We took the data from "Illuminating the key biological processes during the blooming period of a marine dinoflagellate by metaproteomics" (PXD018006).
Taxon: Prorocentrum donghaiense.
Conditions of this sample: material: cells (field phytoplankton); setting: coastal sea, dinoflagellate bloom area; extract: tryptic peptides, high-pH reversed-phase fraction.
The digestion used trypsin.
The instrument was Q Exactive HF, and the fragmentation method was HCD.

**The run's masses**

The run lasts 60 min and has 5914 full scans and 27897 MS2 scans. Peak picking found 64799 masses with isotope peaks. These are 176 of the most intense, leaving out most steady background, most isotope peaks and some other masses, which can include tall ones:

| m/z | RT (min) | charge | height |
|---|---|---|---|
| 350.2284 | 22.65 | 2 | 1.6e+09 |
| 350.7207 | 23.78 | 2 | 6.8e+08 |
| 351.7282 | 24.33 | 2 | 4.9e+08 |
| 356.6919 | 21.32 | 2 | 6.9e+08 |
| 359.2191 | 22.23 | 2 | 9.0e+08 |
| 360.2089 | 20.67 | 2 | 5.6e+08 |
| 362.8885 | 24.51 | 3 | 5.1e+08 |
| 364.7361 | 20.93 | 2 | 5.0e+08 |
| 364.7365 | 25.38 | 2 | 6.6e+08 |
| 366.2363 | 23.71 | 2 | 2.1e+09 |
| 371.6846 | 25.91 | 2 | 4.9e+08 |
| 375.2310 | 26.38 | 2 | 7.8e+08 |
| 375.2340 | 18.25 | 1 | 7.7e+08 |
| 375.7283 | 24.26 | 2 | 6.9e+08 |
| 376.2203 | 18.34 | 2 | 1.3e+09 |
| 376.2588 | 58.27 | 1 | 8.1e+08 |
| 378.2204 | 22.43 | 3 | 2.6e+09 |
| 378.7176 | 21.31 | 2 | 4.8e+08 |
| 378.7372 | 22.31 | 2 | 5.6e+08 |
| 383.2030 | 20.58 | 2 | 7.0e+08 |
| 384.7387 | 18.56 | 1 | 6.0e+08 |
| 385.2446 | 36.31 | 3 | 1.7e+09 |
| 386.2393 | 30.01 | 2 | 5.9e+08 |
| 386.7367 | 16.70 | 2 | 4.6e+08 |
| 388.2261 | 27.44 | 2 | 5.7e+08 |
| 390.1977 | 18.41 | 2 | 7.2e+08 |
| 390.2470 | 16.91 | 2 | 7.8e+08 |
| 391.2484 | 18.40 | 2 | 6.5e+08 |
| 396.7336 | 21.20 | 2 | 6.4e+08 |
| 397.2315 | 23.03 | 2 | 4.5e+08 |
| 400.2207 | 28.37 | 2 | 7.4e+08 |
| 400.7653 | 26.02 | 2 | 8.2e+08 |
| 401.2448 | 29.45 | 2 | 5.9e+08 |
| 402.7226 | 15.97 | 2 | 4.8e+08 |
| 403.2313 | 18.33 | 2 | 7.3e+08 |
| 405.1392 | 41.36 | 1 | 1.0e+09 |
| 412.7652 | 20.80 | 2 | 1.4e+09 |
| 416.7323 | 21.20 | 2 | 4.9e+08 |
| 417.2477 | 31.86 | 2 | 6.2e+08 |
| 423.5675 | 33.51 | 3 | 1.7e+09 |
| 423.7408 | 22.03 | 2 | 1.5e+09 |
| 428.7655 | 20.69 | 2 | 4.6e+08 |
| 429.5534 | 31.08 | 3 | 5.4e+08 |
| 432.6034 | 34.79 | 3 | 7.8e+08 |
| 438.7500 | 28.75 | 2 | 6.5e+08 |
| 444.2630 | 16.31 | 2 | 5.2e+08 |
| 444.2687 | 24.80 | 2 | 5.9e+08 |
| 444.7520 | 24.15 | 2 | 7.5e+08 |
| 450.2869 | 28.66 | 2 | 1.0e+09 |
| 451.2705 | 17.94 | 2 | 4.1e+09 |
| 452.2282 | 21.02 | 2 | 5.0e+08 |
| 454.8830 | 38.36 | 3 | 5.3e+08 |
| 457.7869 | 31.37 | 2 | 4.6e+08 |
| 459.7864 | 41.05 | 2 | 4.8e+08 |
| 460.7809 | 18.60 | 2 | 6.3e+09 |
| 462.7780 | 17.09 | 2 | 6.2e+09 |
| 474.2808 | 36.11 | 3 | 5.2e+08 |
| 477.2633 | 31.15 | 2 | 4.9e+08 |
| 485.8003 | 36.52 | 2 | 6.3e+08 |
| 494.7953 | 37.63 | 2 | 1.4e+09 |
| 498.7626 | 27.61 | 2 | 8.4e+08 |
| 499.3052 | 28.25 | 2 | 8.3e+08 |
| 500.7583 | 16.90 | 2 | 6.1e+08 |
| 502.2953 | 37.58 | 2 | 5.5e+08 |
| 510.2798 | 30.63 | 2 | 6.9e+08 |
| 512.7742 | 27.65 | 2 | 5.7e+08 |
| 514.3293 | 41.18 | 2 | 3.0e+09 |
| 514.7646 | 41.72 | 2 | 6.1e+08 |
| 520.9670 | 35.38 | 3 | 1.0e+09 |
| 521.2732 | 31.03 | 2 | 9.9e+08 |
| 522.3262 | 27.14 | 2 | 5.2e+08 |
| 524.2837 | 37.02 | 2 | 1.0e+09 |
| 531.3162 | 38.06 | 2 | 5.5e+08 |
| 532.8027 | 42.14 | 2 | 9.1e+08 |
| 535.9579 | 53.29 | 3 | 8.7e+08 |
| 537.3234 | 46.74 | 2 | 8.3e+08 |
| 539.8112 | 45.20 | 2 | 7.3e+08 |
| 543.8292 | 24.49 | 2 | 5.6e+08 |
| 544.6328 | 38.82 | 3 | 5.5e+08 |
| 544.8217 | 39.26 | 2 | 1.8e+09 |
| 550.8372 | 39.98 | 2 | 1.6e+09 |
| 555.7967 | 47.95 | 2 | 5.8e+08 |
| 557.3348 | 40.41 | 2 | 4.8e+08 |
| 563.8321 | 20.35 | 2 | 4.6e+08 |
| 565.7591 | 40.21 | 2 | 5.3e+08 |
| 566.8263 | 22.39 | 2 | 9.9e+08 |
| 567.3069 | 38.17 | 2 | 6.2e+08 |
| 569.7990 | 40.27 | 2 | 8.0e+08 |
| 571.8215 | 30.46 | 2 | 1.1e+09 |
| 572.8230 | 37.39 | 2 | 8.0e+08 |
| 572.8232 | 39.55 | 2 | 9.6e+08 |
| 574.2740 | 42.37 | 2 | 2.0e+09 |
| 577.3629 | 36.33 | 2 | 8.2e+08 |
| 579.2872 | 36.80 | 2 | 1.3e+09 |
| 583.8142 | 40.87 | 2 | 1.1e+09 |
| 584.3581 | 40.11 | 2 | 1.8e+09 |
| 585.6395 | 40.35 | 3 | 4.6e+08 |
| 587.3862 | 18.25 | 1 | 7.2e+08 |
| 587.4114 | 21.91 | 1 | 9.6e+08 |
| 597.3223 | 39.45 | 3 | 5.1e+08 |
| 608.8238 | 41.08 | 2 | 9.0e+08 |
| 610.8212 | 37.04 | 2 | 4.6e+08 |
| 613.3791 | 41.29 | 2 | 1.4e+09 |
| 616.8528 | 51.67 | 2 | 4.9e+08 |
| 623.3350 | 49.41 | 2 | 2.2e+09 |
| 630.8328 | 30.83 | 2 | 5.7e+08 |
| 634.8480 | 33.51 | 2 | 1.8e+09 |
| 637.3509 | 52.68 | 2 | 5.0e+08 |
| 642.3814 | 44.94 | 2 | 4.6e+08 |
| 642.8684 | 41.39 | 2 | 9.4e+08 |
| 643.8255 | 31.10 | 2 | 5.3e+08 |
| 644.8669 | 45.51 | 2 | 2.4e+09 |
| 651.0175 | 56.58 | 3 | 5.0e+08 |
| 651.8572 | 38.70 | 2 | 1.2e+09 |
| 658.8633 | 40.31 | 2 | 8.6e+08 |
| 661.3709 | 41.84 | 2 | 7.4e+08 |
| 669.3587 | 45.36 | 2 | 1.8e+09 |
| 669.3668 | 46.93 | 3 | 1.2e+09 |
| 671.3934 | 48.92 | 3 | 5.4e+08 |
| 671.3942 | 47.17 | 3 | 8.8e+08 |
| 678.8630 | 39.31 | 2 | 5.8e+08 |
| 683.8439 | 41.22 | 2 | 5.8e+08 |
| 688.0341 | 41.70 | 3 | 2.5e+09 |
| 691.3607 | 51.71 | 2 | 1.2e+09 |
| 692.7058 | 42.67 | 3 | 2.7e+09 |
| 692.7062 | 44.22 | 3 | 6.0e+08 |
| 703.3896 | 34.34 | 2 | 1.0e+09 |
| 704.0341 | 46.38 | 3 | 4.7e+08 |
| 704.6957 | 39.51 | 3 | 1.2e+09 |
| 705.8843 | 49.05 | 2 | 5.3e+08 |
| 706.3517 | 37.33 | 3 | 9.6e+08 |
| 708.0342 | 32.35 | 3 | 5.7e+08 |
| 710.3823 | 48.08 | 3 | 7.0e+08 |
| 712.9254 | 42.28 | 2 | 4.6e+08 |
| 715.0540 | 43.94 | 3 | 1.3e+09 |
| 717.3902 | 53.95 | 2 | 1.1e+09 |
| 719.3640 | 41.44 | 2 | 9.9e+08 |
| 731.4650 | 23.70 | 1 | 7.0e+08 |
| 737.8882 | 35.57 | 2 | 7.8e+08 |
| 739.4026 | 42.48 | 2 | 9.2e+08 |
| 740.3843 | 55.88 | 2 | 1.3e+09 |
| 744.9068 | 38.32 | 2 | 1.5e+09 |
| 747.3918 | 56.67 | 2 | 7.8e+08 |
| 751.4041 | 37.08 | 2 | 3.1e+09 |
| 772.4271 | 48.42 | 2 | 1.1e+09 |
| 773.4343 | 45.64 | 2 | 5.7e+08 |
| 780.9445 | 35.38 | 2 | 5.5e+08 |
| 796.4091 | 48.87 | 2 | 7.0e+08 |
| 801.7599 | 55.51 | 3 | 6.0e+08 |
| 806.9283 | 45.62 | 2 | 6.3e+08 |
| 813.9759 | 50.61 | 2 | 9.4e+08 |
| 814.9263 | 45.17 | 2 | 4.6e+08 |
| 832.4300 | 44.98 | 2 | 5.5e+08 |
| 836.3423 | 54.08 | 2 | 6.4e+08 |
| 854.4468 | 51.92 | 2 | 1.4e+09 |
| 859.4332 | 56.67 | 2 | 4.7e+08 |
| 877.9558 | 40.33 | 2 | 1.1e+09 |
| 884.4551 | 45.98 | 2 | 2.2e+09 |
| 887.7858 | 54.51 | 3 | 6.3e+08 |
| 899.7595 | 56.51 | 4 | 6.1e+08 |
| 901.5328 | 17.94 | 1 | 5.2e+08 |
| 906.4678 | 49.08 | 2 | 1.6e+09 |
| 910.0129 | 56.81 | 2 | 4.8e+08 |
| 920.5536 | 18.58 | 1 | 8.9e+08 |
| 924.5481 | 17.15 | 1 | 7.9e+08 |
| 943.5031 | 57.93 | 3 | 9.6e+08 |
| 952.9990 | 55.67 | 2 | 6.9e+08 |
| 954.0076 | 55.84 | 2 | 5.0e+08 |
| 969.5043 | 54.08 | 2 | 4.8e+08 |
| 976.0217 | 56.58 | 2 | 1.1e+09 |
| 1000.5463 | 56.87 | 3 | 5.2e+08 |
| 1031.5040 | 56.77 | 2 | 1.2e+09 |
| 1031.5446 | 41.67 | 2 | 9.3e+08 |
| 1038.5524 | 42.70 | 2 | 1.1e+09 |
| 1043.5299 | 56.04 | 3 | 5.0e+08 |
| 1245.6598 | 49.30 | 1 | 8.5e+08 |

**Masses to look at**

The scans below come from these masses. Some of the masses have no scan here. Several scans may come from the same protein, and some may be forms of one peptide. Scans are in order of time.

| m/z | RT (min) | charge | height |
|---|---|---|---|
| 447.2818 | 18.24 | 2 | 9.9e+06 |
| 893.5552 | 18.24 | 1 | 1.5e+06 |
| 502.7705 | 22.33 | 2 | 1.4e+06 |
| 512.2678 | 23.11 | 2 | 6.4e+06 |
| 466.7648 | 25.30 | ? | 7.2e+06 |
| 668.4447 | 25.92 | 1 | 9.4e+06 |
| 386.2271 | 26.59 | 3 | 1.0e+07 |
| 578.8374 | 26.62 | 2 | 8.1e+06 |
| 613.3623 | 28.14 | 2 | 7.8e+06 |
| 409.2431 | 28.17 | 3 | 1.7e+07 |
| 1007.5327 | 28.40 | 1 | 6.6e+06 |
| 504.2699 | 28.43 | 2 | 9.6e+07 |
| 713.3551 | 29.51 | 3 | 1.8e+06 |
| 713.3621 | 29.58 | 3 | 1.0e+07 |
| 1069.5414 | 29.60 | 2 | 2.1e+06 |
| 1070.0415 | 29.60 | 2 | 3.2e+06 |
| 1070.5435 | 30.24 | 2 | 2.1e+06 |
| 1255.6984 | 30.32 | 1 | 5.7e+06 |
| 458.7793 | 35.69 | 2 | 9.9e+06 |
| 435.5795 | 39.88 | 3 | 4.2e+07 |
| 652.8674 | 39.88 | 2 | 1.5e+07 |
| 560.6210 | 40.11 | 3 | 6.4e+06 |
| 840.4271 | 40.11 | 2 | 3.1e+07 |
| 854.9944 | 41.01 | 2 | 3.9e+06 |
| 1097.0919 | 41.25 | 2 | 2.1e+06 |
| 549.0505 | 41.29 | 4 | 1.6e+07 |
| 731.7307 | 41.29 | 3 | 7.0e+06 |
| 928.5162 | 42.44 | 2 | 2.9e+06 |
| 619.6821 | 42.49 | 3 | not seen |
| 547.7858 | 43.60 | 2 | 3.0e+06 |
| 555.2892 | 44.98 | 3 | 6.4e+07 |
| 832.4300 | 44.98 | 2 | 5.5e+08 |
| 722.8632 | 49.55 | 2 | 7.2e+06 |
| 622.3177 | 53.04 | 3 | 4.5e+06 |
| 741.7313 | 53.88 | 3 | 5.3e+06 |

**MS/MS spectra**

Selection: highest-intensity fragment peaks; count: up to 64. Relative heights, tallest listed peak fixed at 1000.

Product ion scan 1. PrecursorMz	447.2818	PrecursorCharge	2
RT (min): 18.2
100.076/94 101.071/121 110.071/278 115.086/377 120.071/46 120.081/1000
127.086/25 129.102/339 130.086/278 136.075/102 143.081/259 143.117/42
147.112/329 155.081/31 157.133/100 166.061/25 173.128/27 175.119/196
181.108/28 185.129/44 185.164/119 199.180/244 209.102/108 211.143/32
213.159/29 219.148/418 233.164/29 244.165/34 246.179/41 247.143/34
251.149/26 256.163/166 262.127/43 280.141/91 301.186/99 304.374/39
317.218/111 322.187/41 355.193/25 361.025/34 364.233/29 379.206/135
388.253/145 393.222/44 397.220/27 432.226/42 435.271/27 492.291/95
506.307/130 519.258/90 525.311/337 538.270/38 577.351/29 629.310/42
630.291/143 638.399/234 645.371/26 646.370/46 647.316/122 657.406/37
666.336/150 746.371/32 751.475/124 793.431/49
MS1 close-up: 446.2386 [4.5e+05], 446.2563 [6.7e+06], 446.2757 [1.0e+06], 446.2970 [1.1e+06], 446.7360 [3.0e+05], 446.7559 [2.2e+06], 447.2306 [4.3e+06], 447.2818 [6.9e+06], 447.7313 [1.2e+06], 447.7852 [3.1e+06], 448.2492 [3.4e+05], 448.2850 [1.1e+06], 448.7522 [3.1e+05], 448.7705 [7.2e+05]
Candidate peptides: {"AALLHAAVK": "99%"}
Assigned peaks: imm. H at 110.071 | a_2+ at 115.086 | y_1-H2O+ at 129.102 | y_1-NH3+ at 130.086 | b_2+ at 143.081 | y_1+ at 147.112 | y_2+ at 246.179 | b_3+ at 256.163 | internal HAA at 280.141 | y_3+ at 317.218 | internal LHA at 322.187 | internal LLH at 364.233 | internal HAAV at 379.206 | y_4+ at 388.253 | internal LHAA at 393.222 | internal ALLH at 435.271 | b_5+ at 506.307 | y_5+ at 525.311 | b_6+ at 577.351 | y_6+ at 638.399 | y_7+ at 751.475

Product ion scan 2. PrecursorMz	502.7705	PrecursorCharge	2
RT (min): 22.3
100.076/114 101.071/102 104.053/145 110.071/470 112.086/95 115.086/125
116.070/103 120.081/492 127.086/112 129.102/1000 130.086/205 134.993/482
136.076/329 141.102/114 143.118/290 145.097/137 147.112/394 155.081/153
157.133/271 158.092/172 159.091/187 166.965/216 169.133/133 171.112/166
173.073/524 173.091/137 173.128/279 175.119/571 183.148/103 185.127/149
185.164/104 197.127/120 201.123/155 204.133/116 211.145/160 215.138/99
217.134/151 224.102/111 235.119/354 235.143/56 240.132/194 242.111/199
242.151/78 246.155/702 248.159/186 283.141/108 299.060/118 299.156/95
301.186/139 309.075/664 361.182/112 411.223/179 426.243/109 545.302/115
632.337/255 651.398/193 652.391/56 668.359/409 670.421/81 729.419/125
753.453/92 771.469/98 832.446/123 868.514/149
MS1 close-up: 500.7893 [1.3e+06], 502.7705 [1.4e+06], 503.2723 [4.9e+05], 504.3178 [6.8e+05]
Candidate peptides: {"ATSLSALDAR": "99%"}
Assigned peaks: imm. R-NH3 at 112.086 | a_2+ at 145.097 | b_2-H2O+ at 155.081 | y_1-NH3+ at 158.092 | b_2+ at 173.091 | y_1+ at 175.119 | b_3-H2O+ at 242.111 | y_2+ at 246.155 | y_3+ at 361.182 | y_5+ at 545.302 | y_6+ at 632.337 | y_8+ at 832.446

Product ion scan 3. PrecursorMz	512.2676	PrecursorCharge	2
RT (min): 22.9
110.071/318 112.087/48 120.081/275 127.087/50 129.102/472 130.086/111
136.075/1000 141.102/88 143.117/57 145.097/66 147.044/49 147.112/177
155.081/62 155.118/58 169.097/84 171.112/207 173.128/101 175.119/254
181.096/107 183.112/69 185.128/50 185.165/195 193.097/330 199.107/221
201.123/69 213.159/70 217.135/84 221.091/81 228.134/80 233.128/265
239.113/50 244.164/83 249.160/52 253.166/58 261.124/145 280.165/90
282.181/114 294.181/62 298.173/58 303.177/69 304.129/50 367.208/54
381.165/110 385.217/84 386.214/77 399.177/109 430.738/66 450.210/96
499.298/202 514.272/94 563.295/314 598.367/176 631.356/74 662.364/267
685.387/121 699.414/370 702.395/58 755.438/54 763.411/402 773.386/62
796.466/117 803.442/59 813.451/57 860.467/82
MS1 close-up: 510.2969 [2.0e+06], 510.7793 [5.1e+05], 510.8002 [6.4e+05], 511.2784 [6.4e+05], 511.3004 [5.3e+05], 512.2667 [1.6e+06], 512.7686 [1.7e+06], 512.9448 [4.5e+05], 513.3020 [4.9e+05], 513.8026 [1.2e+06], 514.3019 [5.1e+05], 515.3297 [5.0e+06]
Candidate peptides: {"YPTVIM(ox)QR": "99%"}
Assigned peaks: imm. R-NH3 at 112.087 | imm. Y at 136.075 | y_1+ at 175.119 | a_2+ at 233.128 | b_2+ at 261.124 | internal PTV-H2O at 280.165 | internal PTV at 298.173 | y_2+ at 303.177 | y_3-CH4SO+ at 386.214 | y_7++ at 430.738 | y_3+ at 450.210 | y_4-CH4SO+ at 499.298 | y_4+ at 563.295 | y_5-CH4SO+ at 598.367 | y_5+ at 662.364 | y_6-CH4SO+ at 699.414 | y_6+ at 763.411 | y_7-CH4SO+ at 796.466 | y_7+ at 860.467

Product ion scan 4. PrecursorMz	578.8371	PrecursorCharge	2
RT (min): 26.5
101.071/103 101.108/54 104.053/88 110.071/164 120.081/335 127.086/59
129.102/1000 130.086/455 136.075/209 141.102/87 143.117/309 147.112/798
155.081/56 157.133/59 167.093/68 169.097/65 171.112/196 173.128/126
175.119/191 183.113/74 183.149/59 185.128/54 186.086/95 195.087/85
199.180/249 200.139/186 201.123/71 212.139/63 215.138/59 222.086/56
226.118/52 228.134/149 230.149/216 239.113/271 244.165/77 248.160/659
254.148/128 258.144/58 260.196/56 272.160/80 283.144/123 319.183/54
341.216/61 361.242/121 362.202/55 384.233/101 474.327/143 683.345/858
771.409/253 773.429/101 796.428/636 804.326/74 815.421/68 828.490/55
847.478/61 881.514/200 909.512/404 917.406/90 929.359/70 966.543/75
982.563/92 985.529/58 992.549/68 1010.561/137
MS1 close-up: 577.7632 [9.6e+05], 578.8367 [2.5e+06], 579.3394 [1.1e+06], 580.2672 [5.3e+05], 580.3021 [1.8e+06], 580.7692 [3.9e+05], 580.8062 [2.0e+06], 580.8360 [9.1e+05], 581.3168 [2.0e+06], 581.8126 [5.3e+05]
Candidate peptides: {"NIRPSDILTK": "99%"}
Assigned peaks: imm. K at 101.108 | y_1-H2O+ at 129.102 | y_1-NH3+ at 130.086 | y_1+ at 147.112 | a_2+ at 200.139 | internal LT at 215.138 | b_2+ at 228.134 | y_2-H2O+ at 230.149 | y_2+ at 248.160 | y_3+ at 361.242 | b_3+ at 384.233 | y_4+ at 474.327 | b_6+ at 683.345 | b_7+ at 796.428 | a_8+ at 881.514 | b_8+ at 909.512 | a_9+ at 982.563 | b_9-H2O+ at 992.549 | b_9+ at 1010.561

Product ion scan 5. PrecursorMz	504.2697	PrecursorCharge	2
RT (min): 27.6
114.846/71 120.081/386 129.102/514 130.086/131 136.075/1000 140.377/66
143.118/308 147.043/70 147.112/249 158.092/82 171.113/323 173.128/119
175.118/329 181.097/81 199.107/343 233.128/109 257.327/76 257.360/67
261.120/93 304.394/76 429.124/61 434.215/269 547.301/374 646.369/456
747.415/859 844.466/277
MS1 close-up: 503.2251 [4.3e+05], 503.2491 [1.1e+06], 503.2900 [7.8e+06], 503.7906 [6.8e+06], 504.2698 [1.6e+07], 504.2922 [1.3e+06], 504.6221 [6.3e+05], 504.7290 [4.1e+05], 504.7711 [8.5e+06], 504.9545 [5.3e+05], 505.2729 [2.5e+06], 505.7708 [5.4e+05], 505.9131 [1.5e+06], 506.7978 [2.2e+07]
Compared with scan 3, the neutral mass is about 16.00 Da lighter. Recurring here: scan 3's b_2+ and y_1+. Shifted by that mass: scan 3's y_3+ to 434.215, y_4+ to 547.301, y_5+ to 646.369, y_6+ to 747.415, y_7+ to 844.466.
Candidate peptides: {"YPTVIMQR": "99%"}
Assigned peaks: imm. Y at 136.075 | y_1-NH3+ at 158.092 | internal PT-CO at 171.113 | y_1+ at 175.118 | internal PT-H2O at 181.097 | internal PT at 199.107 | a_2+ at 233.128 | b_2+ at 261.120 | y_3+ at 434.215 | y_4+ at 547.301 | y_5+ at 646.369 | y_6+ at 747.415 | y_7+ at 844.466

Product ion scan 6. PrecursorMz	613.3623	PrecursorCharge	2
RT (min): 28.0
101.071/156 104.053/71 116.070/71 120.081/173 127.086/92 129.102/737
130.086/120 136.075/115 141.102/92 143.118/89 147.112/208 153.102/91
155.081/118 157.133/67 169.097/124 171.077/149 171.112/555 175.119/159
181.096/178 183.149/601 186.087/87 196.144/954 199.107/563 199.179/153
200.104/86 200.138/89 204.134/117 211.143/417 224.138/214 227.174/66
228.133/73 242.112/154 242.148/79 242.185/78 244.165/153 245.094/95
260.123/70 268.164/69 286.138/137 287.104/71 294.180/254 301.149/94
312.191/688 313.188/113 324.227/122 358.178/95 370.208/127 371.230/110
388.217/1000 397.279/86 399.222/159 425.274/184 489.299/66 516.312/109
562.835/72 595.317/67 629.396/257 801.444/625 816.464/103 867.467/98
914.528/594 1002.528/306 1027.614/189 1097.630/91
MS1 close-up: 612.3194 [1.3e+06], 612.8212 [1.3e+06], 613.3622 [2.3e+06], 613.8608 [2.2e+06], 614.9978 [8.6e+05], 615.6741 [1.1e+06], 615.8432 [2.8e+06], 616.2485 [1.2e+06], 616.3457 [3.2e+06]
Candidate peptides: {"TPILGDLKPSGK": "99%"}
Assigned peaks: y_1-H2O+ at 129.102 | y_1-NH3+ at 130.086 | y_1+ at 147.112 | a_2+ at 171.112 | b_2-H2O+ at 181.096 | internal PI-CO at 183.149 | b_2+ at 199.107 | internal IL-CO at 199.179 | y_2+ at 204.134 | internal PI at 211.143 | internal IL at 227.174 | internal PSG at 242.112 | internal LK at 242.185 | internal LGD at 286.138 | b_3-H2O+ at 294.180 | b_3+ at 312.191 | internal KPS at 313.188 | internal PIL at 324.227 | y_4-H2O+ at 370.208 | y_4+ at 388.217 | a_4+ at 397.279 | internal ILGD at 399.222 | b_4+ at 425.274 | y_5+ at 516.312 | y_11++ at 562.835 | y_6+ at 629.396 | y_8+ at 801.444 | y_9+ at 914.528 | y_10+ at 1027.614

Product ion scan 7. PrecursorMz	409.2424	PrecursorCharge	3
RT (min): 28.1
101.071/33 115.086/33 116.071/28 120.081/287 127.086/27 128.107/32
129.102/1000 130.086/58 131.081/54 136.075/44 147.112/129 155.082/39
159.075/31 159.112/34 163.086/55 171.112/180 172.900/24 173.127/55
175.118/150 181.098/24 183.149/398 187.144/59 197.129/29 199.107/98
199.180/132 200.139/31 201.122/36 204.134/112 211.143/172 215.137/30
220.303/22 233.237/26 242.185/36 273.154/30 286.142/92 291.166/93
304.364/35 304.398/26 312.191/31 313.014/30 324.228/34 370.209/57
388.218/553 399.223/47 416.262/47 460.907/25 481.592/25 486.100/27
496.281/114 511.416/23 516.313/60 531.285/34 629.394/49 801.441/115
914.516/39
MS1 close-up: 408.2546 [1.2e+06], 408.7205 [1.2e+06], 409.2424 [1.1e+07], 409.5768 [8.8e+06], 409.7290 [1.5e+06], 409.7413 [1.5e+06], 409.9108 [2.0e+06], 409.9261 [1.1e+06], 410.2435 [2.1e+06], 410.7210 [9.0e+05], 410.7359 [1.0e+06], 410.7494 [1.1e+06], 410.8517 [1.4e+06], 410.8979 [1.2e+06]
The same neutral mass as scan 6, at another charge and at about the same time. Recurring here: scan 6's b_2+, b_3+, y_1+, y_2+, y_4+, y_5+, y_6+ and y_8+.
Candidate peptides: {"TPILGDLKPSGK": "99%"}
Assigned peaks: y_1-H2O+ at 129.102 | y_1-NH3+ at 130.086 | y_1+ at 147.112 | a_2+ at 171.112 | b_2-H2O+ at 181.098 | b_2+ at 199.107 | y_2+ at 204.134 | y_3-H2O+ at 273.154 | y_3+ at 291.166 | b_3+ at 312.191 | internal PIL at 324.228 | y_4-H2O+ at 370.209 | y_4+ at 388.218 | internal ILGD at 399.223 | y_5+ at 516.313 | y_6+ at 629.394 | y_8+ at 801.441

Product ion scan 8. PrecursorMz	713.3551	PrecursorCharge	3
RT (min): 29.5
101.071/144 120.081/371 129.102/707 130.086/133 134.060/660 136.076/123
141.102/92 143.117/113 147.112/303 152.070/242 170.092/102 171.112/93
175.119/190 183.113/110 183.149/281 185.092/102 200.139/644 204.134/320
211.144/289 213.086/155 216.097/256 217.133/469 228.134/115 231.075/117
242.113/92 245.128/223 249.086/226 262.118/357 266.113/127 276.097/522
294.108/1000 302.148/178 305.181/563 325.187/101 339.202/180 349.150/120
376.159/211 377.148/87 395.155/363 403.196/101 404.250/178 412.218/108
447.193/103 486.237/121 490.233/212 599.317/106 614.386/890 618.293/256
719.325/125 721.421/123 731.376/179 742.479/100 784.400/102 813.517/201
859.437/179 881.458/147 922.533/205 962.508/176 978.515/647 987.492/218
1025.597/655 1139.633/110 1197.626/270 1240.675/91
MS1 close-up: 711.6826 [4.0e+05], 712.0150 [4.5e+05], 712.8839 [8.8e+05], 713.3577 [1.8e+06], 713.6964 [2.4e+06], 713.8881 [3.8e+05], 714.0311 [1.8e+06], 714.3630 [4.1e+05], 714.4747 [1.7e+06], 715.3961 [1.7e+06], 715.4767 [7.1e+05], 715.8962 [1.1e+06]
Candidate peptides: {"YNTPYGTTTNPDAKPIVTGK": "90%"}
Assigned peaks: y_1-H2O+ at 129.102 | y_1-NH3+ at 130.086 | imm. Y at 136.076 | y_1+ at 147.112 | y_2+ at 204.134 | y_3+ at 305.181 | y_4+ at 404.250 | internal PDAK at 412.218 | y_6+ at 614.386 | y_7+ at 742.479 | y_8+ at 813.517 | y_10+ at 1025.597 | y_11+ at 1139.633 | y_12+ at 1240.675

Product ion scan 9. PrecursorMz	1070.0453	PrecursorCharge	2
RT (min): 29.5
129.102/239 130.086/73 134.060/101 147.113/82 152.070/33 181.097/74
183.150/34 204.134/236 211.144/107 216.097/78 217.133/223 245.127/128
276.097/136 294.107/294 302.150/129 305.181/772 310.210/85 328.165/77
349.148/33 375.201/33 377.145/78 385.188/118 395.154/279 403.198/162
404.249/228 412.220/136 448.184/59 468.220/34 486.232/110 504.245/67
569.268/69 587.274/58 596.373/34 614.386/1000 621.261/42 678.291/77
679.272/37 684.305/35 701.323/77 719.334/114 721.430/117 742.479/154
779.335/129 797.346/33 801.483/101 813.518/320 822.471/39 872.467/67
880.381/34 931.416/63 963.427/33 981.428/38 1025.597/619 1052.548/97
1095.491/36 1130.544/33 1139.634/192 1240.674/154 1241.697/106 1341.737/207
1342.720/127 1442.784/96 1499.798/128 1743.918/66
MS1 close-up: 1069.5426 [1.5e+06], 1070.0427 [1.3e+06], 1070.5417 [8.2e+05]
Candidate peptides: {"YNTPYGTTTNPDAKPIVTGK as its M+1 isotope": "99%"}
Assigned peaks: y_1-H2O+ at 129.102 | y_1-NH3+ at 130.086 | y_1+ at 147.113 | internal PI-CO at 183.150 | y_2+ at 204.134 | internal PI at 211.144 | internal NT at 216.097 | y_3+ at 305.181 | internal PIV at 310.210 | y_4+ at 404.249 | internal PDAK at 412.220 | y_6-H2O+ at 596.373 | y_6+ at 614.386 | b_5-H2O+ at 621.261 | b_6-H2O+ at 678.291 | b_6-NH3+ at 679.272 | y_7+ at 742.479 | b_7-H2O+ at 779.335 | b_7+ at 797.346 | y_8+ at 813.518 | b_8-H2O+ at 880.381 | b_9-H2O+ at 981.428 | y_10+ at 1025.597 | y_11+ at 1139.634 | y_12+ at 1240.674 | y_13+ at 1341.737 | y_14+ at 1442.784 | y_15+ at 1499.798

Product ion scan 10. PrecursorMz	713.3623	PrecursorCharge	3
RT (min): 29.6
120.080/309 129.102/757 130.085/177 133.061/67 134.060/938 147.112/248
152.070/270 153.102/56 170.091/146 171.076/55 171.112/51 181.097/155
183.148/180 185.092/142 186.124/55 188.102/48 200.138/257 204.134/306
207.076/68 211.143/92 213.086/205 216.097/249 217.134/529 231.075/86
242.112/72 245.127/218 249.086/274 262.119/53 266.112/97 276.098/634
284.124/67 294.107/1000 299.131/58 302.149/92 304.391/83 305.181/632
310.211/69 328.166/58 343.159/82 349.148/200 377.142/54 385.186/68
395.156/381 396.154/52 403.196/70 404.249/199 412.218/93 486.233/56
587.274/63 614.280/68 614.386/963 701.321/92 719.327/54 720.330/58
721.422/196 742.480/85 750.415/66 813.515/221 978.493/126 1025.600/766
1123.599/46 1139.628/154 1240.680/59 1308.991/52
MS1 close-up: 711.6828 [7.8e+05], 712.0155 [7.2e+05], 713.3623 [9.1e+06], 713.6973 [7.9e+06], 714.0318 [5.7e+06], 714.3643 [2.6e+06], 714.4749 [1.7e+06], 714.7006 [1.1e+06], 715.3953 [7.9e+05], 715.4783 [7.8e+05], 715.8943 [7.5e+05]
Same precursor as scan 8 and at about the same time. Shared peaks include scan 8's y_3+, y_4+, y_6+, y_7+, y_8+, y_10+, y_11+ and y_12+.
Candidate peptides: {"YNTPYGTTTNPDAKPIVTGK": "99%"}
Assigned peaks: y_1-H2O+ at 129.102 | y_1-NH3+ at 130.085 | y_1+ at 147.112 | y_2-H2O+ at 186.124 | y_2+ at 204.134 | internal PDA at 284.124 | y_3+ at 305.181 | internal PIV at 310.211 | y_4+ at 404.249 | internal PDAK at 412.218 | y_6+ at 614.386 | y_7+ at 742.480 | y_15++ at 750.415 | y_8+ at 813.515 | y_10+ at 1025.600 | y_11+ at 1139.628 | y_12+ at 1240.680

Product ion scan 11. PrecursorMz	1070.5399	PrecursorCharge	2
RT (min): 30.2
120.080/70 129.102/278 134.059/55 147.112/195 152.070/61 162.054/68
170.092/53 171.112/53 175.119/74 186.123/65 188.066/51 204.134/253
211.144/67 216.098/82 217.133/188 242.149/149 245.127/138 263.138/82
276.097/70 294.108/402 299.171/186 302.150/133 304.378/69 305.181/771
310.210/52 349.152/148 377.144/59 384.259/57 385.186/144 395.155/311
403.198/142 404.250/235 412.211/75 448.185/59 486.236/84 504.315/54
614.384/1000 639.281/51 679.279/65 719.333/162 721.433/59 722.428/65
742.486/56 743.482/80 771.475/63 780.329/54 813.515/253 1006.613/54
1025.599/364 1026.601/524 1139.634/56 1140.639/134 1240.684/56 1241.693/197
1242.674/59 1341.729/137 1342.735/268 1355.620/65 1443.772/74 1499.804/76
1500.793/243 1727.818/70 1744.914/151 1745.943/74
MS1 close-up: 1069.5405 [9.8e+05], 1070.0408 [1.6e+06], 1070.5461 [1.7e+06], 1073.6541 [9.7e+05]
Candidate peptides: {"YNTPYGTTTNPDAKPIVTGK as its M+2 isotope": "70%", "YN(deam)TPYGTTTNPDAKPIVTGK as its M+1 isotope": "30%"}
Deamidation and a 13C precursor both add about 1 Da.
Assigned peaks (top candidate): y_1-H2O+ at 129.102 | y_1+ at 147.112 | y_2-H2O+ at 186.123 | y_2+ at 204.134 | y_3+ at 305.181 | internal PIV at 310.210 | y_4+ at 404.250 | y_6+ at 614.384 | b_5+ at 639.281 | b_6-NH3+ at 679.279 | y_7+ at 742.486 | b_7-NH3+ at 780.329 | y_8+ at 813.515 | y_10+ at 1025.599 | y_10+ 13C at 1026.601 | y_11+ at 1139.634 | y_11+ 13C at 1140.639 | y_12+ at 1240.684 | y_12+ 13C at 1241.693 | y_13+ at 1341.729 | y_13+ 13C at 1342.735 | y_15+ at 1499.804

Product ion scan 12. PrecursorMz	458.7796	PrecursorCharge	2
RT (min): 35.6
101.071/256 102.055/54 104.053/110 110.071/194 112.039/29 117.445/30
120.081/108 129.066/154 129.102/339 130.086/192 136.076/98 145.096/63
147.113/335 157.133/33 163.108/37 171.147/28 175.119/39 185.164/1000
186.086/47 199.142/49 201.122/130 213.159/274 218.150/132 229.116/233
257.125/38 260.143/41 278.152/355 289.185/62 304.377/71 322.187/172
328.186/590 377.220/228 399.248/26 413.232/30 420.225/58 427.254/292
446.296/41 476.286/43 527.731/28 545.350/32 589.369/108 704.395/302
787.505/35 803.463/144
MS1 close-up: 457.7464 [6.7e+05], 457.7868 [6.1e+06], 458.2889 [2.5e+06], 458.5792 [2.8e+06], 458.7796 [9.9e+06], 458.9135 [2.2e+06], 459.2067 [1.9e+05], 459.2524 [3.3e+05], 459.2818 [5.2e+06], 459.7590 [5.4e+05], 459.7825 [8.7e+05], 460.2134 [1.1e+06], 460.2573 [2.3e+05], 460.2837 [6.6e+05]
Candidate peptides: {"IVDIVVMK": "99%"}
Assigned peaks: imm. M at 104.053 | y_1-H2O+ at 129.102 | y_1-NH3+ at 130.086 | y_1+ at 147.113 | internal VV-CO at 171.147 | a_2+ at 185.164 | internal VV at 199.142 | internal DI-CO at 201.122 | b_2+ at 213.159 | internal DI at 229.116 | y_2-H2O+ at 260.143 | y_2+ at 278.152 | b_3+ at 328.186 | y_3+ at 377.220 | internal VDIV at 427.254 | y_4+ at 476.286 | y_5+ at 589.369 | y_6+ at 704.395 | y_7+ at 803.463

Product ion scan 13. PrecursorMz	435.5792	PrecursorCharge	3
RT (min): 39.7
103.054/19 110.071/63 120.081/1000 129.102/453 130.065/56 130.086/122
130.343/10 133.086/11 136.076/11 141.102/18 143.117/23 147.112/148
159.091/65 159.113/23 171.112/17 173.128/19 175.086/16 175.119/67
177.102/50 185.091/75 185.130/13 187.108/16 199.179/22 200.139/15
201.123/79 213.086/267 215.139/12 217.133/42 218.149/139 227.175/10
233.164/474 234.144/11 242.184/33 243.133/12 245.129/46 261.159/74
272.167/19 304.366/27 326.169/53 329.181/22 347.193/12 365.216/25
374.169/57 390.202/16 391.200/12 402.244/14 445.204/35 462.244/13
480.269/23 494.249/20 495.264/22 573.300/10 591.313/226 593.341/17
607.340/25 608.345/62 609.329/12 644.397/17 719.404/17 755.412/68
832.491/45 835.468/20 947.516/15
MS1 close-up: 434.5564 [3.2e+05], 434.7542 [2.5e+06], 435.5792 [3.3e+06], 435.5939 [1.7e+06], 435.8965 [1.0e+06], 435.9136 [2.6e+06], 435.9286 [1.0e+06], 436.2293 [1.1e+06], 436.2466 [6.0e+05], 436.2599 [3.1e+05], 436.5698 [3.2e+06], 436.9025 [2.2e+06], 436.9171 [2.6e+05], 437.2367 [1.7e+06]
Candidate peptides: {"LFPDLKPFEAK": "99%"}
Assigned peaks: imm. F at 120.081 | y_1-H2O+ at 129.102 | y_1-NH3+ at 130.086 | y_1+ at 147.112 | internal PD-CO at 185.091 | y_2-H2O+ at 200.139 | y_2-NH3+ at 201.123 | internal PD at 213.086 | internal FP-CO at 217.133 | y_2+ at 218.149 | a_2+ at 233.164 | internal LK at 242.184 | internal FP at 245.129 | b_2+ at 261.159 | internal PDL at 326.169 | y_3-H2O+ at 329.181 | y_3+ at 347.193 | internal PFE at 374.169 | internal PFEA at 445.204 | y_5-H2O+ at 573.300 | y_5+ at 591.313 | y_6+ at 719.404 | y_7+ at 832.491 | y_8+ at 947.516

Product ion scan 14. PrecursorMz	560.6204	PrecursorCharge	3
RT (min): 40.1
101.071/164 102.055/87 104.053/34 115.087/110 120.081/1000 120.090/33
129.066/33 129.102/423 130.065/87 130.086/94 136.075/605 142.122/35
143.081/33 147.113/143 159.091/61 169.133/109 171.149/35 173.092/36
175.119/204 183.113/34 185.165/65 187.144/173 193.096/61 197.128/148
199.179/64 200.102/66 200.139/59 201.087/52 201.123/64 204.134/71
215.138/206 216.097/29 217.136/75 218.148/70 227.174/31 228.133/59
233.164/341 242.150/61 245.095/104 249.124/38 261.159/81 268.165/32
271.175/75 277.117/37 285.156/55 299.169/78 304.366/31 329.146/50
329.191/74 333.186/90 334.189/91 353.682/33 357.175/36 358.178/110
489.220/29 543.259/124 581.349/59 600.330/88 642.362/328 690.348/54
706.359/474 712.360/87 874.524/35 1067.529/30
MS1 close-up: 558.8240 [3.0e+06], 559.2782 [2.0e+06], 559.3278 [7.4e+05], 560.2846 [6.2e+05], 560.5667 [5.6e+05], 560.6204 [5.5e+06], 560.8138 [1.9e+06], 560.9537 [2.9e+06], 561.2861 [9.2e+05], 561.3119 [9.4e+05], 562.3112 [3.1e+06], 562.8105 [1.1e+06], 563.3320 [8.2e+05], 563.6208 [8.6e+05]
Candidate peptides: {"AAGVQVEGYVPM(ox)LMAK": "75%", "AAGVQVEGYVPMLM(ox)AK": "15%"}
Positional isomers that this scan does not fully resolve.
Assigned peaks (top candidate): imm. Q at 101.071 | imm. E at 102.055 | imm. M at 104.053 | a_2+ at 115.087 | y_1-H2O+ at 129.102 | y_1-NH3+ at 130.086 | imm. Y at 136.075 | b_2+ at 143.081 | y_1+ at 147.113 | b_3+ at 200.102 | y_2-H2O+ at 200.139 | y_2-NH3+ at 201.123 | y_2+ at 218.148 | internal AGV at 228.133 | a_4+ at 271.175 | internal GVQ at 285.156 | b_4+ at 299.169 | y_6++ at 353.682 | internal QVE at 357.175 | internal PM(ox)L at 358.178 | internal PM(ox)LM at 489.220 | y_6-CH4SO+ at 642.362 | y_6+ at 706.359 | b_8+ at 712.360

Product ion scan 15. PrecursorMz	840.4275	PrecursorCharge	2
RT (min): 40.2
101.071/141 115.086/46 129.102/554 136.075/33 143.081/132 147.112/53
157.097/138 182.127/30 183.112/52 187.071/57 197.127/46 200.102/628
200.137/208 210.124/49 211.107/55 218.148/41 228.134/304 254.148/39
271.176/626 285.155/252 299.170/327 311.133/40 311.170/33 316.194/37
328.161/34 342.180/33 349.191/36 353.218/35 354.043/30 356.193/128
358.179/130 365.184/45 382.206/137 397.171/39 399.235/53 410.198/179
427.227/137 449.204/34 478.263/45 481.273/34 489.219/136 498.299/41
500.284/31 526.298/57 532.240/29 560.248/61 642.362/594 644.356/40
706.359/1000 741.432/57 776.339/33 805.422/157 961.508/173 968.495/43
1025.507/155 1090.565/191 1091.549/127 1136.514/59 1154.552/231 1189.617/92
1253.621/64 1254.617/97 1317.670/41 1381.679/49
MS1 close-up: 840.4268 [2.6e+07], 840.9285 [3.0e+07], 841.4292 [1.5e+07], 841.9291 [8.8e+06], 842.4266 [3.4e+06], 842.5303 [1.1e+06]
Candidate peptides: {"AAGVQVEGYVPMLM(ox)AK": "95%"}
Assigned peaks: imm. Q at 101.071 | a_2+ at 115.086 | y_1-H2O+ at 129.102 | imm. Y at 136.075 | b_2+ at 143.081 | y_1+ at 147.112 | b_3+ at 200.102 | y_2-H2O+ at 200.137 | y_2+ at 218.148 | internal AGV at 228.134 | a_4+ at 271.176 | internal GVQ at 285.155 | b_4+ at 299.170 | internal AGVQ at 356.193 | y_3+ at 365.184 | a_5+ at 399.235 | b_5-NH3+ at 410.198 | b_5+ at 427.227 | internal VEGY at 449.204 | y_4+ at 478.263 | internal PMLM(ox) at 489.219 | a_6+ at 498.299 | b_6+ at 526.298 | y_6-CH4SO+ at 642.362 | y_6+ at 706.359 | y_7-CH4SO+ at 741.432 | y_7+ at 805.422 | y_9-CH4SO+ at 961.508 | y_8+ at 968.495 | y_9+ at 1025.507 | y_10+ at 1154.552 | y_11-CH4SO+ at 1189.617 | y_11+ at 1253.621 | y_11+ 13C at 1254.617 | y_12+ at 1381.679

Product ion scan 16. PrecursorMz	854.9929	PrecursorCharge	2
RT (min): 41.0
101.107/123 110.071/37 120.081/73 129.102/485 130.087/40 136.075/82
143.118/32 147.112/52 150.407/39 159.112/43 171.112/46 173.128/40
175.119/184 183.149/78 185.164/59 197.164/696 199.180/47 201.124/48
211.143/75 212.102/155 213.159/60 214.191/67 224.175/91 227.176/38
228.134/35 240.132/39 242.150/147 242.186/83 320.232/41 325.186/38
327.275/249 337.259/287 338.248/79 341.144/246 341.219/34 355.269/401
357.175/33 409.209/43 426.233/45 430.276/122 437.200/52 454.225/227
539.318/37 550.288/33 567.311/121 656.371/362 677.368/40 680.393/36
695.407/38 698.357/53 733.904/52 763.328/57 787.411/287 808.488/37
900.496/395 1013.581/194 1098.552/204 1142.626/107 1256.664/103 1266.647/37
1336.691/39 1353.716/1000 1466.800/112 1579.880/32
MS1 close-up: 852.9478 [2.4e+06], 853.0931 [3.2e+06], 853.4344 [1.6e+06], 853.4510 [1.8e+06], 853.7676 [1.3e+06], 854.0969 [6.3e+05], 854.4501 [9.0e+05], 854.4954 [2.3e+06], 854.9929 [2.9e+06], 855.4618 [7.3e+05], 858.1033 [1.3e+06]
Candidate peptides: {"KILPNEIIMPAELAR as its M+1 isotope": "98%"}
Assigned peaks: a_1+ at 101.107 | y_1+ at 175.119 | internal LP-CO at 183.149 | internal IL-CO at 199.180 | internal LP at 211.143 | internal PN at 212.102 | a_2+ at 214.191 | b_2-H2O+ at 224.175 | internal IL at 227.176 | b_2+ at 242.186 | internal LPN at 325.186 | a_3+ at 327.275 | b_3-H2O+ at 337.259 | internal PNE at 341.144 | b_3+ at 355.269 | internal NEI at 357.175 | internal LPNE at 454.225 | internal PNEII at 567.311 | y_6+ at 656.371 | y_12++ at 677.368 | b_6+ at 695.407 | internal PNEIIM at 698.357 | y_13++ at 733.904 | y_7+ at 787.411 | b_7+ at 808.488 | y_8+ at 900.496 | y_9+ at 1013.581 | y_10+ at 1142.626 | y_11+ at 1256.664 | y_12-NH3+ at 1336.691 | y_12+ at 1353.716 | y_13+ at 1466.800 | y_14+ at 1579.880

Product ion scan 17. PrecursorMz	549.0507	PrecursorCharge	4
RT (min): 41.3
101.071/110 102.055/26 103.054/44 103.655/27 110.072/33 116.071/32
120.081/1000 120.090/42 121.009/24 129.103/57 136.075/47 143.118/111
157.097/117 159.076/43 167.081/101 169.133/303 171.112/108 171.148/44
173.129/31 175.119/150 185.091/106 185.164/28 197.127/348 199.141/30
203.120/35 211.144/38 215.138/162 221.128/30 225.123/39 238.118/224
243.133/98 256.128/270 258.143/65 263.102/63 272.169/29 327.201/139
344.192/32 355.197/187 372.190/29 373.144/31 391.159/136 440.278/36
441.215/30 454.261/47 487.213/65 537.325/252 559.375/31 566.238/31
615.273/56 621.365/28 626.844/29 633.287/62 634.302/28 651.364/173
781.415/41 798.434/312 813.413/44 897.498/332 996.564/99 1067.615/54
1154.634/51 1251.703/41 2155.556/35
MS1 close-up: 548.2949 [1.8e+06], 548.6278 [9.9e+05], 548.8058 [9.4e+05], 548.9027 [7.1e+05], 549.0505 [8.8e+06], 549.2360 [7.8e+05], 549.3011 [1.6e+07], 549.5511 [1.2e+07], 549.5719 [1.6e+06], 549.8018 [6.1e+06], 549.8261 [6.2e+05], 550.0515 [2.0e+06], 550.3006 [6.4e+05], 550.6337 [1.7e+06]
Candidate peptides: {"ELFDQPVLPSAVVFNPHKR": "99%"}
Assigned peaks: imm. Q at 101.071 | a_1+ at 102.055 | imm. H at 110.072 | imm. F at 120.081 | internal AV-CO at 143.118 | internal PS-CO at 157.097 | internal SA at 159.076 | internal PS-H2O at 167.081 | internal PV-CO at 169.133 | internal AV at 171.112 | y_1+ at 175.119 | internal PS at 185.091 | internal PV at 197.127 | internal LP at 211.144 | a_2+ at 215.138 | b_2-H2O+ at 225.123 | internal PSA-H2O at 238.118 | b_2+ at 243.133 | internal PSA at 256.128 | internal SAV at 258.143 | internal FD at 263.102 | internal PSAV at 355.197 | b_3-H2O+ at 372.190 | internal FDQ at 391.159 | y_3+ at 440.278 | b_4-H2O+ at 487.213 | y_4+ at 537.325 | b_5-H2O+ at 615.273 | b_5+ at 633.287 | y_5+ at 651.364 | y_6-NH3+ at 781.415 | y_6+ at 798.434 | y_7+ at 897.498 | y_8+ at 996.564 | y_9+ at 1067.615 | y_10+ at 1154.634 | y_11+ at 1251.703

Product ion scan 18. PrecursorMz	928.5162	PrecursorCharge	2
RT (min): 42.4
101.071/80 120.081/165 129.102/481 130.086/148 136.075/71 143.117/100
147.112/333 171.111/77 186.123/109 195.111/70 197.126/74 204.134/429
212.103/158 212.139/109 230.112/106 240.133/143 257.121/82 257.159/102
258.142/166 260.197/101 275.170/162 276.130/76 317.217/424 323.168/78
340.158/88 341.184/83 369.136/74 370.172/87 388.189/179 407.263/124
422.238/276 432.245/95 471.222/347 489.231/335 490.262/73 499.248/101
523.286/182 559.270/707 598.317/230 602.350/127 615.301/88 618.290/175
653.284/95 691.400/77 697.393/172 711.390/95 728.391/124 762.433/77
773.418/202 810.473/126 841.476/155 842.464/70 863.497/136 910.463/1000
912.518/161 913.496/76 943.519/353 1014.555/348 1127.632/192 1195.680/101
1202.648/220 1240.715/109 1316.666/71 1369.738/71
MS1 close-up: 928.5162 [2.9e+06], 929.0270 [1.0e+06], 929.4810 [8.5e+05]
Candidate peptides: {"KTQQELLAGLGNLGDLGK as its M+1 isotope": "99%"}
Assigned peaks: imm. Q at 101.071 | y_1-H2O+ at 129.102 | y_1-NH3+ at 130.086 | y_1+ at 147.112 | y_2-H2O+ at 186.123 | y_2+ at 204.134 | b_2-H2O+ at 212.139 | y_3+ at 317.217 | b_3-NH3+ at 341.184 | y_4+ at 432.245 | internal QQEL at 499.248 | y_6+ at 602.350 | b_5+ at 615.301 | b_6+ at 728.391 | y_8+ at 773.418 | b_7+ at 841.476 | b_8+ at 912.518 | y_10+ at 943.519 | y_11+ at 1014.555 | y_12+ at 1127.632 | y_13+ at 1240.715

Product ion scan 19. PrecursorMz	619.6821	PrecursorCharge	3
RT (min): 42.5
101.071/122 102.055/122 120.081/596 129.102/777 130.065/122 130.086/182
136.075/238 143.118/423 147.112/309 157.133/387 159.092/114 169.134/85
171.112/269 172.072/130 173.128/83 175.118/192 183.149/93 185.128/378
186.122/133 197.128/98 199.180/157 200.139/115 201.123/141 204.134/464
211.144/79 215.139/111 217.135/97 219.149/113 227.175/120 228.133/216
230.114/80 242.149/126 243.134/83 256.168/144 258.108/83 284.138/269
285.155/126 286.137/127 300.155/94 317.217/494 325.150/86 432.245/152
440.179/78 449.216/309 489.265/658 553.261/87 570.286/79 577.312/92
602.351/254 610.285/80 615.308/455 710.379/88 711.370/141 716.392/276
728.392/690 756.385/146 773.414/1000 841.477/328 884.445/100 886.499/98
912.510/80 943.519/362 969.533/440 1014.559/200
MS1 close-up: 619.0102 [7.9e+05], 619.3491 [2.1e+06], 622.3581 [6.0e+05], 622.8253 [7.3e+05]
Candidate peptides: {"KTQQELLAGLGNLGDLGK as its M+2 isotope": "99%"}
Assigned peaks: imm. Q at 101.071 | imm. E at 102.055 | y_1-H2O+ at 129.102 | y_1-NH3+ at 130.086 | internal GL-CO at 143.118 | y_1+ at 147.112 | internal LA-CO at 157.133 | internal GL at 171.112 | internal GN at 172.072 | internal LA at 185.128 | y_2-H2O+ at 186.122 | internal LL-CO at 199.180 | internal NL-CO at 200.139 | y_2+ at 204.134 | internal EL-CO at 215.139 | internal LL at 227.175 | internal NL at 228.133 | internal TQ at 230.114 | internal LAG at 242.149 | internal EL at 243.134 | internal QE at 258.108 | internal LGN at 285.155 | internal LGD at 286.137 | y_3+ at 317.217 | y_4+ at 432.245 | y_5+ at 489.265 | y_6+ at 602.351 | b_5+ at 615.308 | b_6-H2O+ at 710.379 | b_6-NH3+ at 711.370 | y_7+ at 716.392 | b_6+ at 728.392 | y_8-NH3+ at 756.385 | y_8+ at 773.414 | b_7+ at 841.477 | y_9+ at 886.499 | b_8+ at 912.510 | y_10+ at 943.519 | b_9+ at 969.533 | y_11+ at 1014.559

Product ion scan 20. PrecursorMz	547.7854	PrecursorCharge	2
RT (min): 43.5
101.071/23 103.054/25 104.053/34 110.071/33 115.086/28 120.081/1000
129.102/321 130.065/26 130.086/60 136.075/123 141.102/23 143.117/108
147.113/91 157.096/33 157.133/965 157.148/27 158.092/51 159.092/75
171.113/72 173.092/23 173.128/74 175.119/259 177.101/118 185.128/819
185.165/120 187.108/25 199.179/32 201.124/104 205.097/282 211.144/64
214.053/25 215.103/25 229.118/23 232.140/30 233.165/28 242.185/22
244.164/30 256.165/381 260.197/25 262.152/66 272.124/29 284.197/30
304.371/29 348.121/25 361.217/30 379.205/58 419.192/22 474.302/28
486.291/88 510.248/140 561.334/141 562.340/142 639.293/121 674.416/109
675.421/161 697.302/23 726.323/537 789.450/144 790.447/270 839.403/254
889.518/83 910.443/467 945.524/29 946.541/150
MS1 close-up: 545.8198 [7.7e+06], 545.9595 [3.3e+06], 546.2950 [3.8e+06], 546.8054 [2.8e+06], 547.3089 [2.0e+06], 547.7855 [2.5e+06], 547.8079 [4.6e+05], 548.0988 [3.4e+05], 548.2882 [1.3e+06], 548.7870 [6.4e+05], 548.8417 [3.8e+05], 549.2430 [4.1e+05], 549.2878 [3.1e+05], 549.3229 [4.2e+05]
Candidate peptides: {"ALALSEMFGR": "99%"}
Assigned peaks: imm. M at 104.053 | imm. F at 120.081 | a_2+ at 157.133 | y_1-NH3+ at 158.092 | internal LS-CO at 173.128 | y_1+ at 175.119 | internal FG-CO at 177.101 | b_2+ at 185.128 | internal LS at 201.124 | internal FG at 205.097 | y_2+ at 232.140 | b_3+ at 256.165 | internal SEM at 348.121 | y_3+ at 379.205 | y_4+ at 510.248 | y_5+ at 639.293 | y_6+ at 726.323 | y_7+ at 839.403 | y_8+ at 910.443

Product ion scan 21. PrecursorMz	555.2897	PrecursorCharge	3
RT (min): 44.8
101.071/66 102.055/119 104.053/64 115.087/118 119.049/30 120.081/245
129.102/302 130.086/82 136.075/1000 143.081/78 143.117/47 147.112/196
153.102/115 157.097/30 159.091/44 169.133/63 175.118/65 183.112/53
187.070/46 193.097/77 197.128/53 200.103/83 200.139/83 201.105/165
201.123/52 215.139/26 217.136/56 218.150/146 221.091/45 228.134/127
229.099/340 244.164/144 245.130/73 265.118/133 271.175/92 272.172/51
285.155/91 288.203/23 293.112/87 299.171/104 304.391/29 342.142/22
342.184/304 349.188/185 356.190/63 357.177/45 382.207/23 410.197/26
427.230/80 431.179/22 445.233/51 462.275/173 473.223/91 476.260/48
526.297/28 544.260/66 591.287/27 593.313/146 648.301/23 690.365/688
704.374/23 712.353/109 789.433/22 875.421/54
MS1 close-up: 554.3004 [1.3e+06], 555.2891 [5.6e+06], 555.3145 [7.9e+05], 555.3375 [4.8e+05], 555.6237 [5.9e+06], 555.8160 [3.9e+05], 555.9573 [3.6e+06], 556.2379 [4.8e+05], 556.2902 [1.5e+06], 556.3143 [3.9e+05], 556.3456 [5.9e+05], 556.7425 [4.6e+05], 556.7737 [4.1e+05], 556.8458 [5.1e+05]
Compared with scan 15, this peptide measures about 15.99 Da lighter. Shared peaks include that scan's b_2+, b_3+, b_4+, b_5+, b_6+, y_1+ and y_2+. Shifted by that mass: scan 15's y_3+ to 349.188, y_4+ to 462.275, y_6+ to 690.365, y_7+ to 789.433.
Candidate peptides: {"AAGVQVEGYVPMLMAK": "99%"}
Assigned peaks: imm. Q at 101.071 | imm. E at 102.055 | imm. M at 104.053 | a_2+ at 115.087 | y_1-H2O+ at 129.102 | y_1-NH3+ at 130.086 | imm. Y at 136.075 | b_2+ at 143.081 | y_1+ at 147.112 | internal GV at 157.097 | internal VP-CO at 169.133 | internal EG at 187.070 | internal GY-CO at 193.097 | internal VP at 197.128 | b_3+ at 200.103 | y_2-H2O+ at 200.139 | internal PM-CO at 201.105 | y_2-NH3+ at 201.123 | internal ML-CO at 217.136 | y_2+ at 218.150 | internal GY at 221.091 | internal VQ at 228.134 | internal PM at 229.099 | internal ML at 245.130 | a_4+ at 271.175 | internal GVQ at 285.155 | b_4+ at 299.171 | internal PML at 342.184 | y_3+ at 349.188 | internal AGVQ at 356.190 | internal QVE at 357.177 | b_5-NH3+ at 410.197 | b_5+ at 427.230 | y_4+ at 462.275 | internal PMLM at 473.223 | b_6+ at 526.297 | internal PMLMA at 544.260 | y_5+ at 593.313 | y_6+ at 690.365 | b_8+ at 712.353 | y_7+ at 789.433 | b_9+ at 875.421

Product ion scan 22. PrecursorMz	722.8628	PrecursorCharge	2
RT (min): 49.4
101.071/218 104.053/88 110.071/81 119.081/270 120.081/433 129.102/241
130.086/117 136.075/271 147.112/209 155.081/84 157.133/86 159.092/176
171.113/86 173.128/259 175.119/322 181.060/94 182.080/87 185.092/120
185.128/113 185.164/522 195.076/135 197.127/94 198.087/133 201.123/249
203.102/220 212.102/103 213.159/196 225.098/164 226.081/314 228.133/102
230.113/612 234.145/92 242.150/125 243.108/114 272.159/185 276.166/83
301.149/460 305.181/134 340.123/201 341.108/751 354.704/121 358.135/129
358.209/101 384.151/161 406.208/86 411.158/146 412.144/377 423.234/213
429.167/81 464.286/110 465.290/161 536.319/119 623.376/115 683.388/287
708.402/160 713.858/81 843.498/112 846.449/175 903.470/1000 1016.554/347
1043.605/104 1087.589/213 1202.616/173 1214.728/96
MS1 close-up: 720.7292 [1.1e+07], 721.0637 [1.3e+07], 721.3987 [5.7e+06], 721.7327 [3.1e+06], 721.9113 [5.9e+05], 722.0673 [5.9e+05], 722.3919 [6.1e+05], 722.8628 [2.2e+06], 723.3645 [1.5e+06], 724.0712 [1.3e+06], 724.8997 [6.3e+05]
Candidate peptides: {"QNDALGYFIFTR": "99%"}
Assigned peaks: a_1+ at 101.071 | imm. F at 120.081 | imm. Y at 136.075 | internal AL-CO at 157.133 | internal LG at 171.113 | y_1+ at 175.119 | internal AL at 185.128 | b_2-H2O+ at 225.098 | b_2-NH3+ at 226.081 | internal ALG at 242.150 | b_2+ at 243.108 | y_2+ at 276.166 | b_3-H2O+ at 340.123 | b_3-NH3+ at 341.108 | b_3+ at 358.135 | y_3-NH3+ at 406.208 | b_4-H2O+ at 411.158 | b_4-NH3+ at 412.144 | y_3+ at 423.234 | b_4+ at 429.167 | y_4+ at 536.319 | y_5+ at 683.388 | precursor-H2O++ at 713.858 | y_6+ at 846.449 | y_7+ at 903.470 | y_8+ at 1016.554 | y_9+ at 1087.589 | y_10+ at 1202.616

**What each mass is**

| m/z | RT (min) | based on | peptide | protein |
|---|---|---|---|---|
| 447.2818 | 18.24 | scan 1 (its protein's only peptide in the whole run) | AALLHAAVK | Calcineurin-like phosphoesterase domain-containing protein (A0ABN9UFD0) (rests on one peptide) |
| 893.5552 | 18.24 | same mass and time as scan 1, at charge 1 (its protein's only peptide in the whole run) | AALLHAAVK | Calcineurin-like phosphoesterase domain-containing protein (A0ABN9UFD0) (rests on one peptide) |
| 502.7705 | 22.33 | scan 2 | ATSLSALDAR | Phosphoribulokinase (A0ABN9VHB7) |
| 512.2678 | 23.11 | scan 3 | YPTVIM(ox)QR | Thioredoxin domain-containing protein (A0ABN9X3G2) |
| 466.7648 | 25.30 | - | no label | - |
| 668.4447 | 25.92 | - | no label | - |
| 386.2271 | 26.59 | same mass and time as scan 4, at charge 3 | NIRPSDILTK | dihydroxy-acid dehydratase (A0ABN9XSH3) |
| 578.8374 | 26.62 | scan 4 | NIRPSDILTK | dihydroxy-acid dehydratase (A0ABN9XSH3) |
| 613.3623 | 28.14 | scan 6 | TPILGDLKPSGK | dihydroxy-acid dehydratase (A0ABN9XSH3) |
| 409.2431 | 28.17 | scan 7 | TPILGDLKPSGK | dihydroxy-acid dehydratase (A0ABN9XSH3) |
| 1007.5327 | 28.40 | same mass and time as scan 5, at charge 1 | YPTVIMQR | Thioredoxin domain-containing protein (A0ABN9X3G2) |
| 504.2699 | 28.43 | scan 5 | YPTVIMQR | Thioredoxin domain-containing protein (A0ABN9X3G2) |
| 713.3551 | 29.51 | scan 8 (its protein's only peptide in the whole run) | YNTPYGTTTNPDAKPIVTGK | Uncharacterized protein (A0ABN9VSK1) (rests on one peptide) |
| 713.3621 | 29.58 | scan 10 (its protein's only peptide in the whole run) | YNTPYGTTTNPDAKPIVTGK | Uncharacterized protein (A0ABN9VSK1) (rests on one peptide) |
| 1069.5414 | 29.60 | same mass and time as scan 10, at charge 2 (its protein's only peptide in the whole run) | YNTPYGTTTNPDAKPIVTGK | Uncharacterized protein (A0ABN9VSK1) (rests on one peptide) |
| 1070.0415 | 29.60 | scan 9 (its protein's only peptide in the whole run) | YNTPYGTTTNPDAKPIVTGK as its M+1 isotope | Uncharacterized protein (A0ABN9VSK1) (rests on one peptide) |
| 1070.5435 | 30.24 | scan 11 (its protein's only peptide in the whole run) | YNTPYGTTTNPDAKPIVTGK as its M+2 isotope (uncertain) | Uncharacterized protein (A0ABN9VSK1) (rests on one peptide) |
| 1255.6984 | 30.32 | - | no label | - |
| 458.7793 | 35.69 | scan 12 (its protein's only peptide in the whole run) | IVDIVVMK | RRM domain-containing protein (A0ABN9SEU9) (rests on one peptide) |
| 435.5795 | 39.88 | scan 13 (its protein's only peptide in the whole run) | LFPDLKPFEAK | glutamate--tRNA ligase (A0ABN9TNV8) (rests on one peptide) |
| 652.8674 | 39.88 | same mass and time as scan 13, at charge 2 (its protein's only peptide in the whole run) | LFPDLKPFEAK | glutamate--tRNA ligase (A0ABN9TNV8) (rests on one peptide) |
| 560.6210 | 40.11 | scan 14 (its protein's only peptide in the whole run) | AAGVQVEGYVPM(ox)LMAK (site uncertain) | Uncharacterized protein (A0ABN9R0V3) (rests on one peptide) |
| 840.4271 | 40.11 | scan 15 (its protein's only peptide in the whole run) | AAGVQVEGYVPMLM(ox)AK | Uncharacterized protein (A0ABN9R0V3) (rests on one peptide) |
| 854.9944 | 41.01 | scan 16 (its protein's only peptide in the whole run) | KILPNEIIMPAELAR as its M+1 isotope | GH15-like domain-containing protein (A0ABN9WHY2) (rests on one peptide) |
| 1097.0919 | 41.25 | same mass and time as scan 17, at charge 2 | ELFDQPVLPSAVVFNPHKR | Thioredoxin domain-containing protein (A0ABN9X3G2) |
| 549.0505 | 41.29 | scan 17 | ELFDQPVLPSAVVFNPHKR | Thioredoxin domain-containing protein (A0ABN9X3G2) |
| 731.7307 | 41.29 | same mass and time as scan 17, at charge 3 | ELFDQPVLPSAVVFNPHKR | Thioredoxin domain-containing protein (A0ABN9X3G2) |
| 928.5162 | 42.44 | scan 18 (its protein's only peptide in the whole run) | KTQQELLAGLGNLGDLGK as its M+1 isotope | Calcineurin-like phosphoesterase domain-containing protein (A0ABN9UFD0) (rests on one peptide) |
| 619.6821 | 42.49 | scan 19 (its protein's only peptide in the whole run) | KTQQELLAGLGNLGDLGK as its M+2 isotope | Calcineurin-like phosphoesterase domain-containing protein (A0ABN9UFD0) (rests on one peptide) |
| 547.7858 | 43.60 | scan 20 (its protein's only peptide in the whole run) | ALALSEMFGR | Chitin deacetylase (A0ABN9QXS7) (rests on one peptide) |
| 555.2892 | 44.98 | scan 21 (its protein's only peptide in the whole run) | AAGVQVEGYVPMLMAK | Uncharacterized protein (A0ABN9R0V3) (rests on one peptide) |
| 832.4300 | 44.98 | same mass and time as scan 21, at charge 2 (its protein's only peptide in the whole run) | AAGVQVEGYVPMLMAK | Uncharacterized protein (A0ABN9R0V3) (rests on one peptide) |
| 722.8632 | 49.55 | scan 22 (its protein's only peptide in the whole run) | QNDALGYFIFTR | GH15-like domain-containing protein (A0ABN9WHY2) (rests on one peptide) |
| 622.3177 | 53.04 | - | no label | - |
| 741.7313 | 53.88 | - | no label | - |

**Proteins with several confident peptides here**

- Scans 1, 18 and 19: 2 peptides of Calcineurin-like phosphoesterase domain-containing protein (PCOR1329_LOCUS47967, A0ABN9UFD0, Prorocentrum cordatum). These scans cover residues 441-449 and 601-618 of its 625 residues.
- Scans 3, 5 and 17: 2 peptides of Thioredoxin domain-containing protein (PCOR1329_LOCUS72077, A0ABN9X3G2, Prorocentrum cordatum). These scans cover residues 102-109 and 235-253 of its 333 residues.
- Scans 4, 6 and 7: 2 peptides of dihydroxy-acid dehydratase (PCOR1329_LOCUS78487, A0ABN9XSH3, Prorocentrum cordatum). These scans cover residues 263-272 and 318-329 of its 581 residues.
- Scans 16 and 22: 2 peptides of GH15-like domain-containing protein (PCOR1329_LOCUS67523, A0ABN9WHY2, Prorocentrum cordatum). These scans cover residues 166-177 and 269-283 of its 587 residues.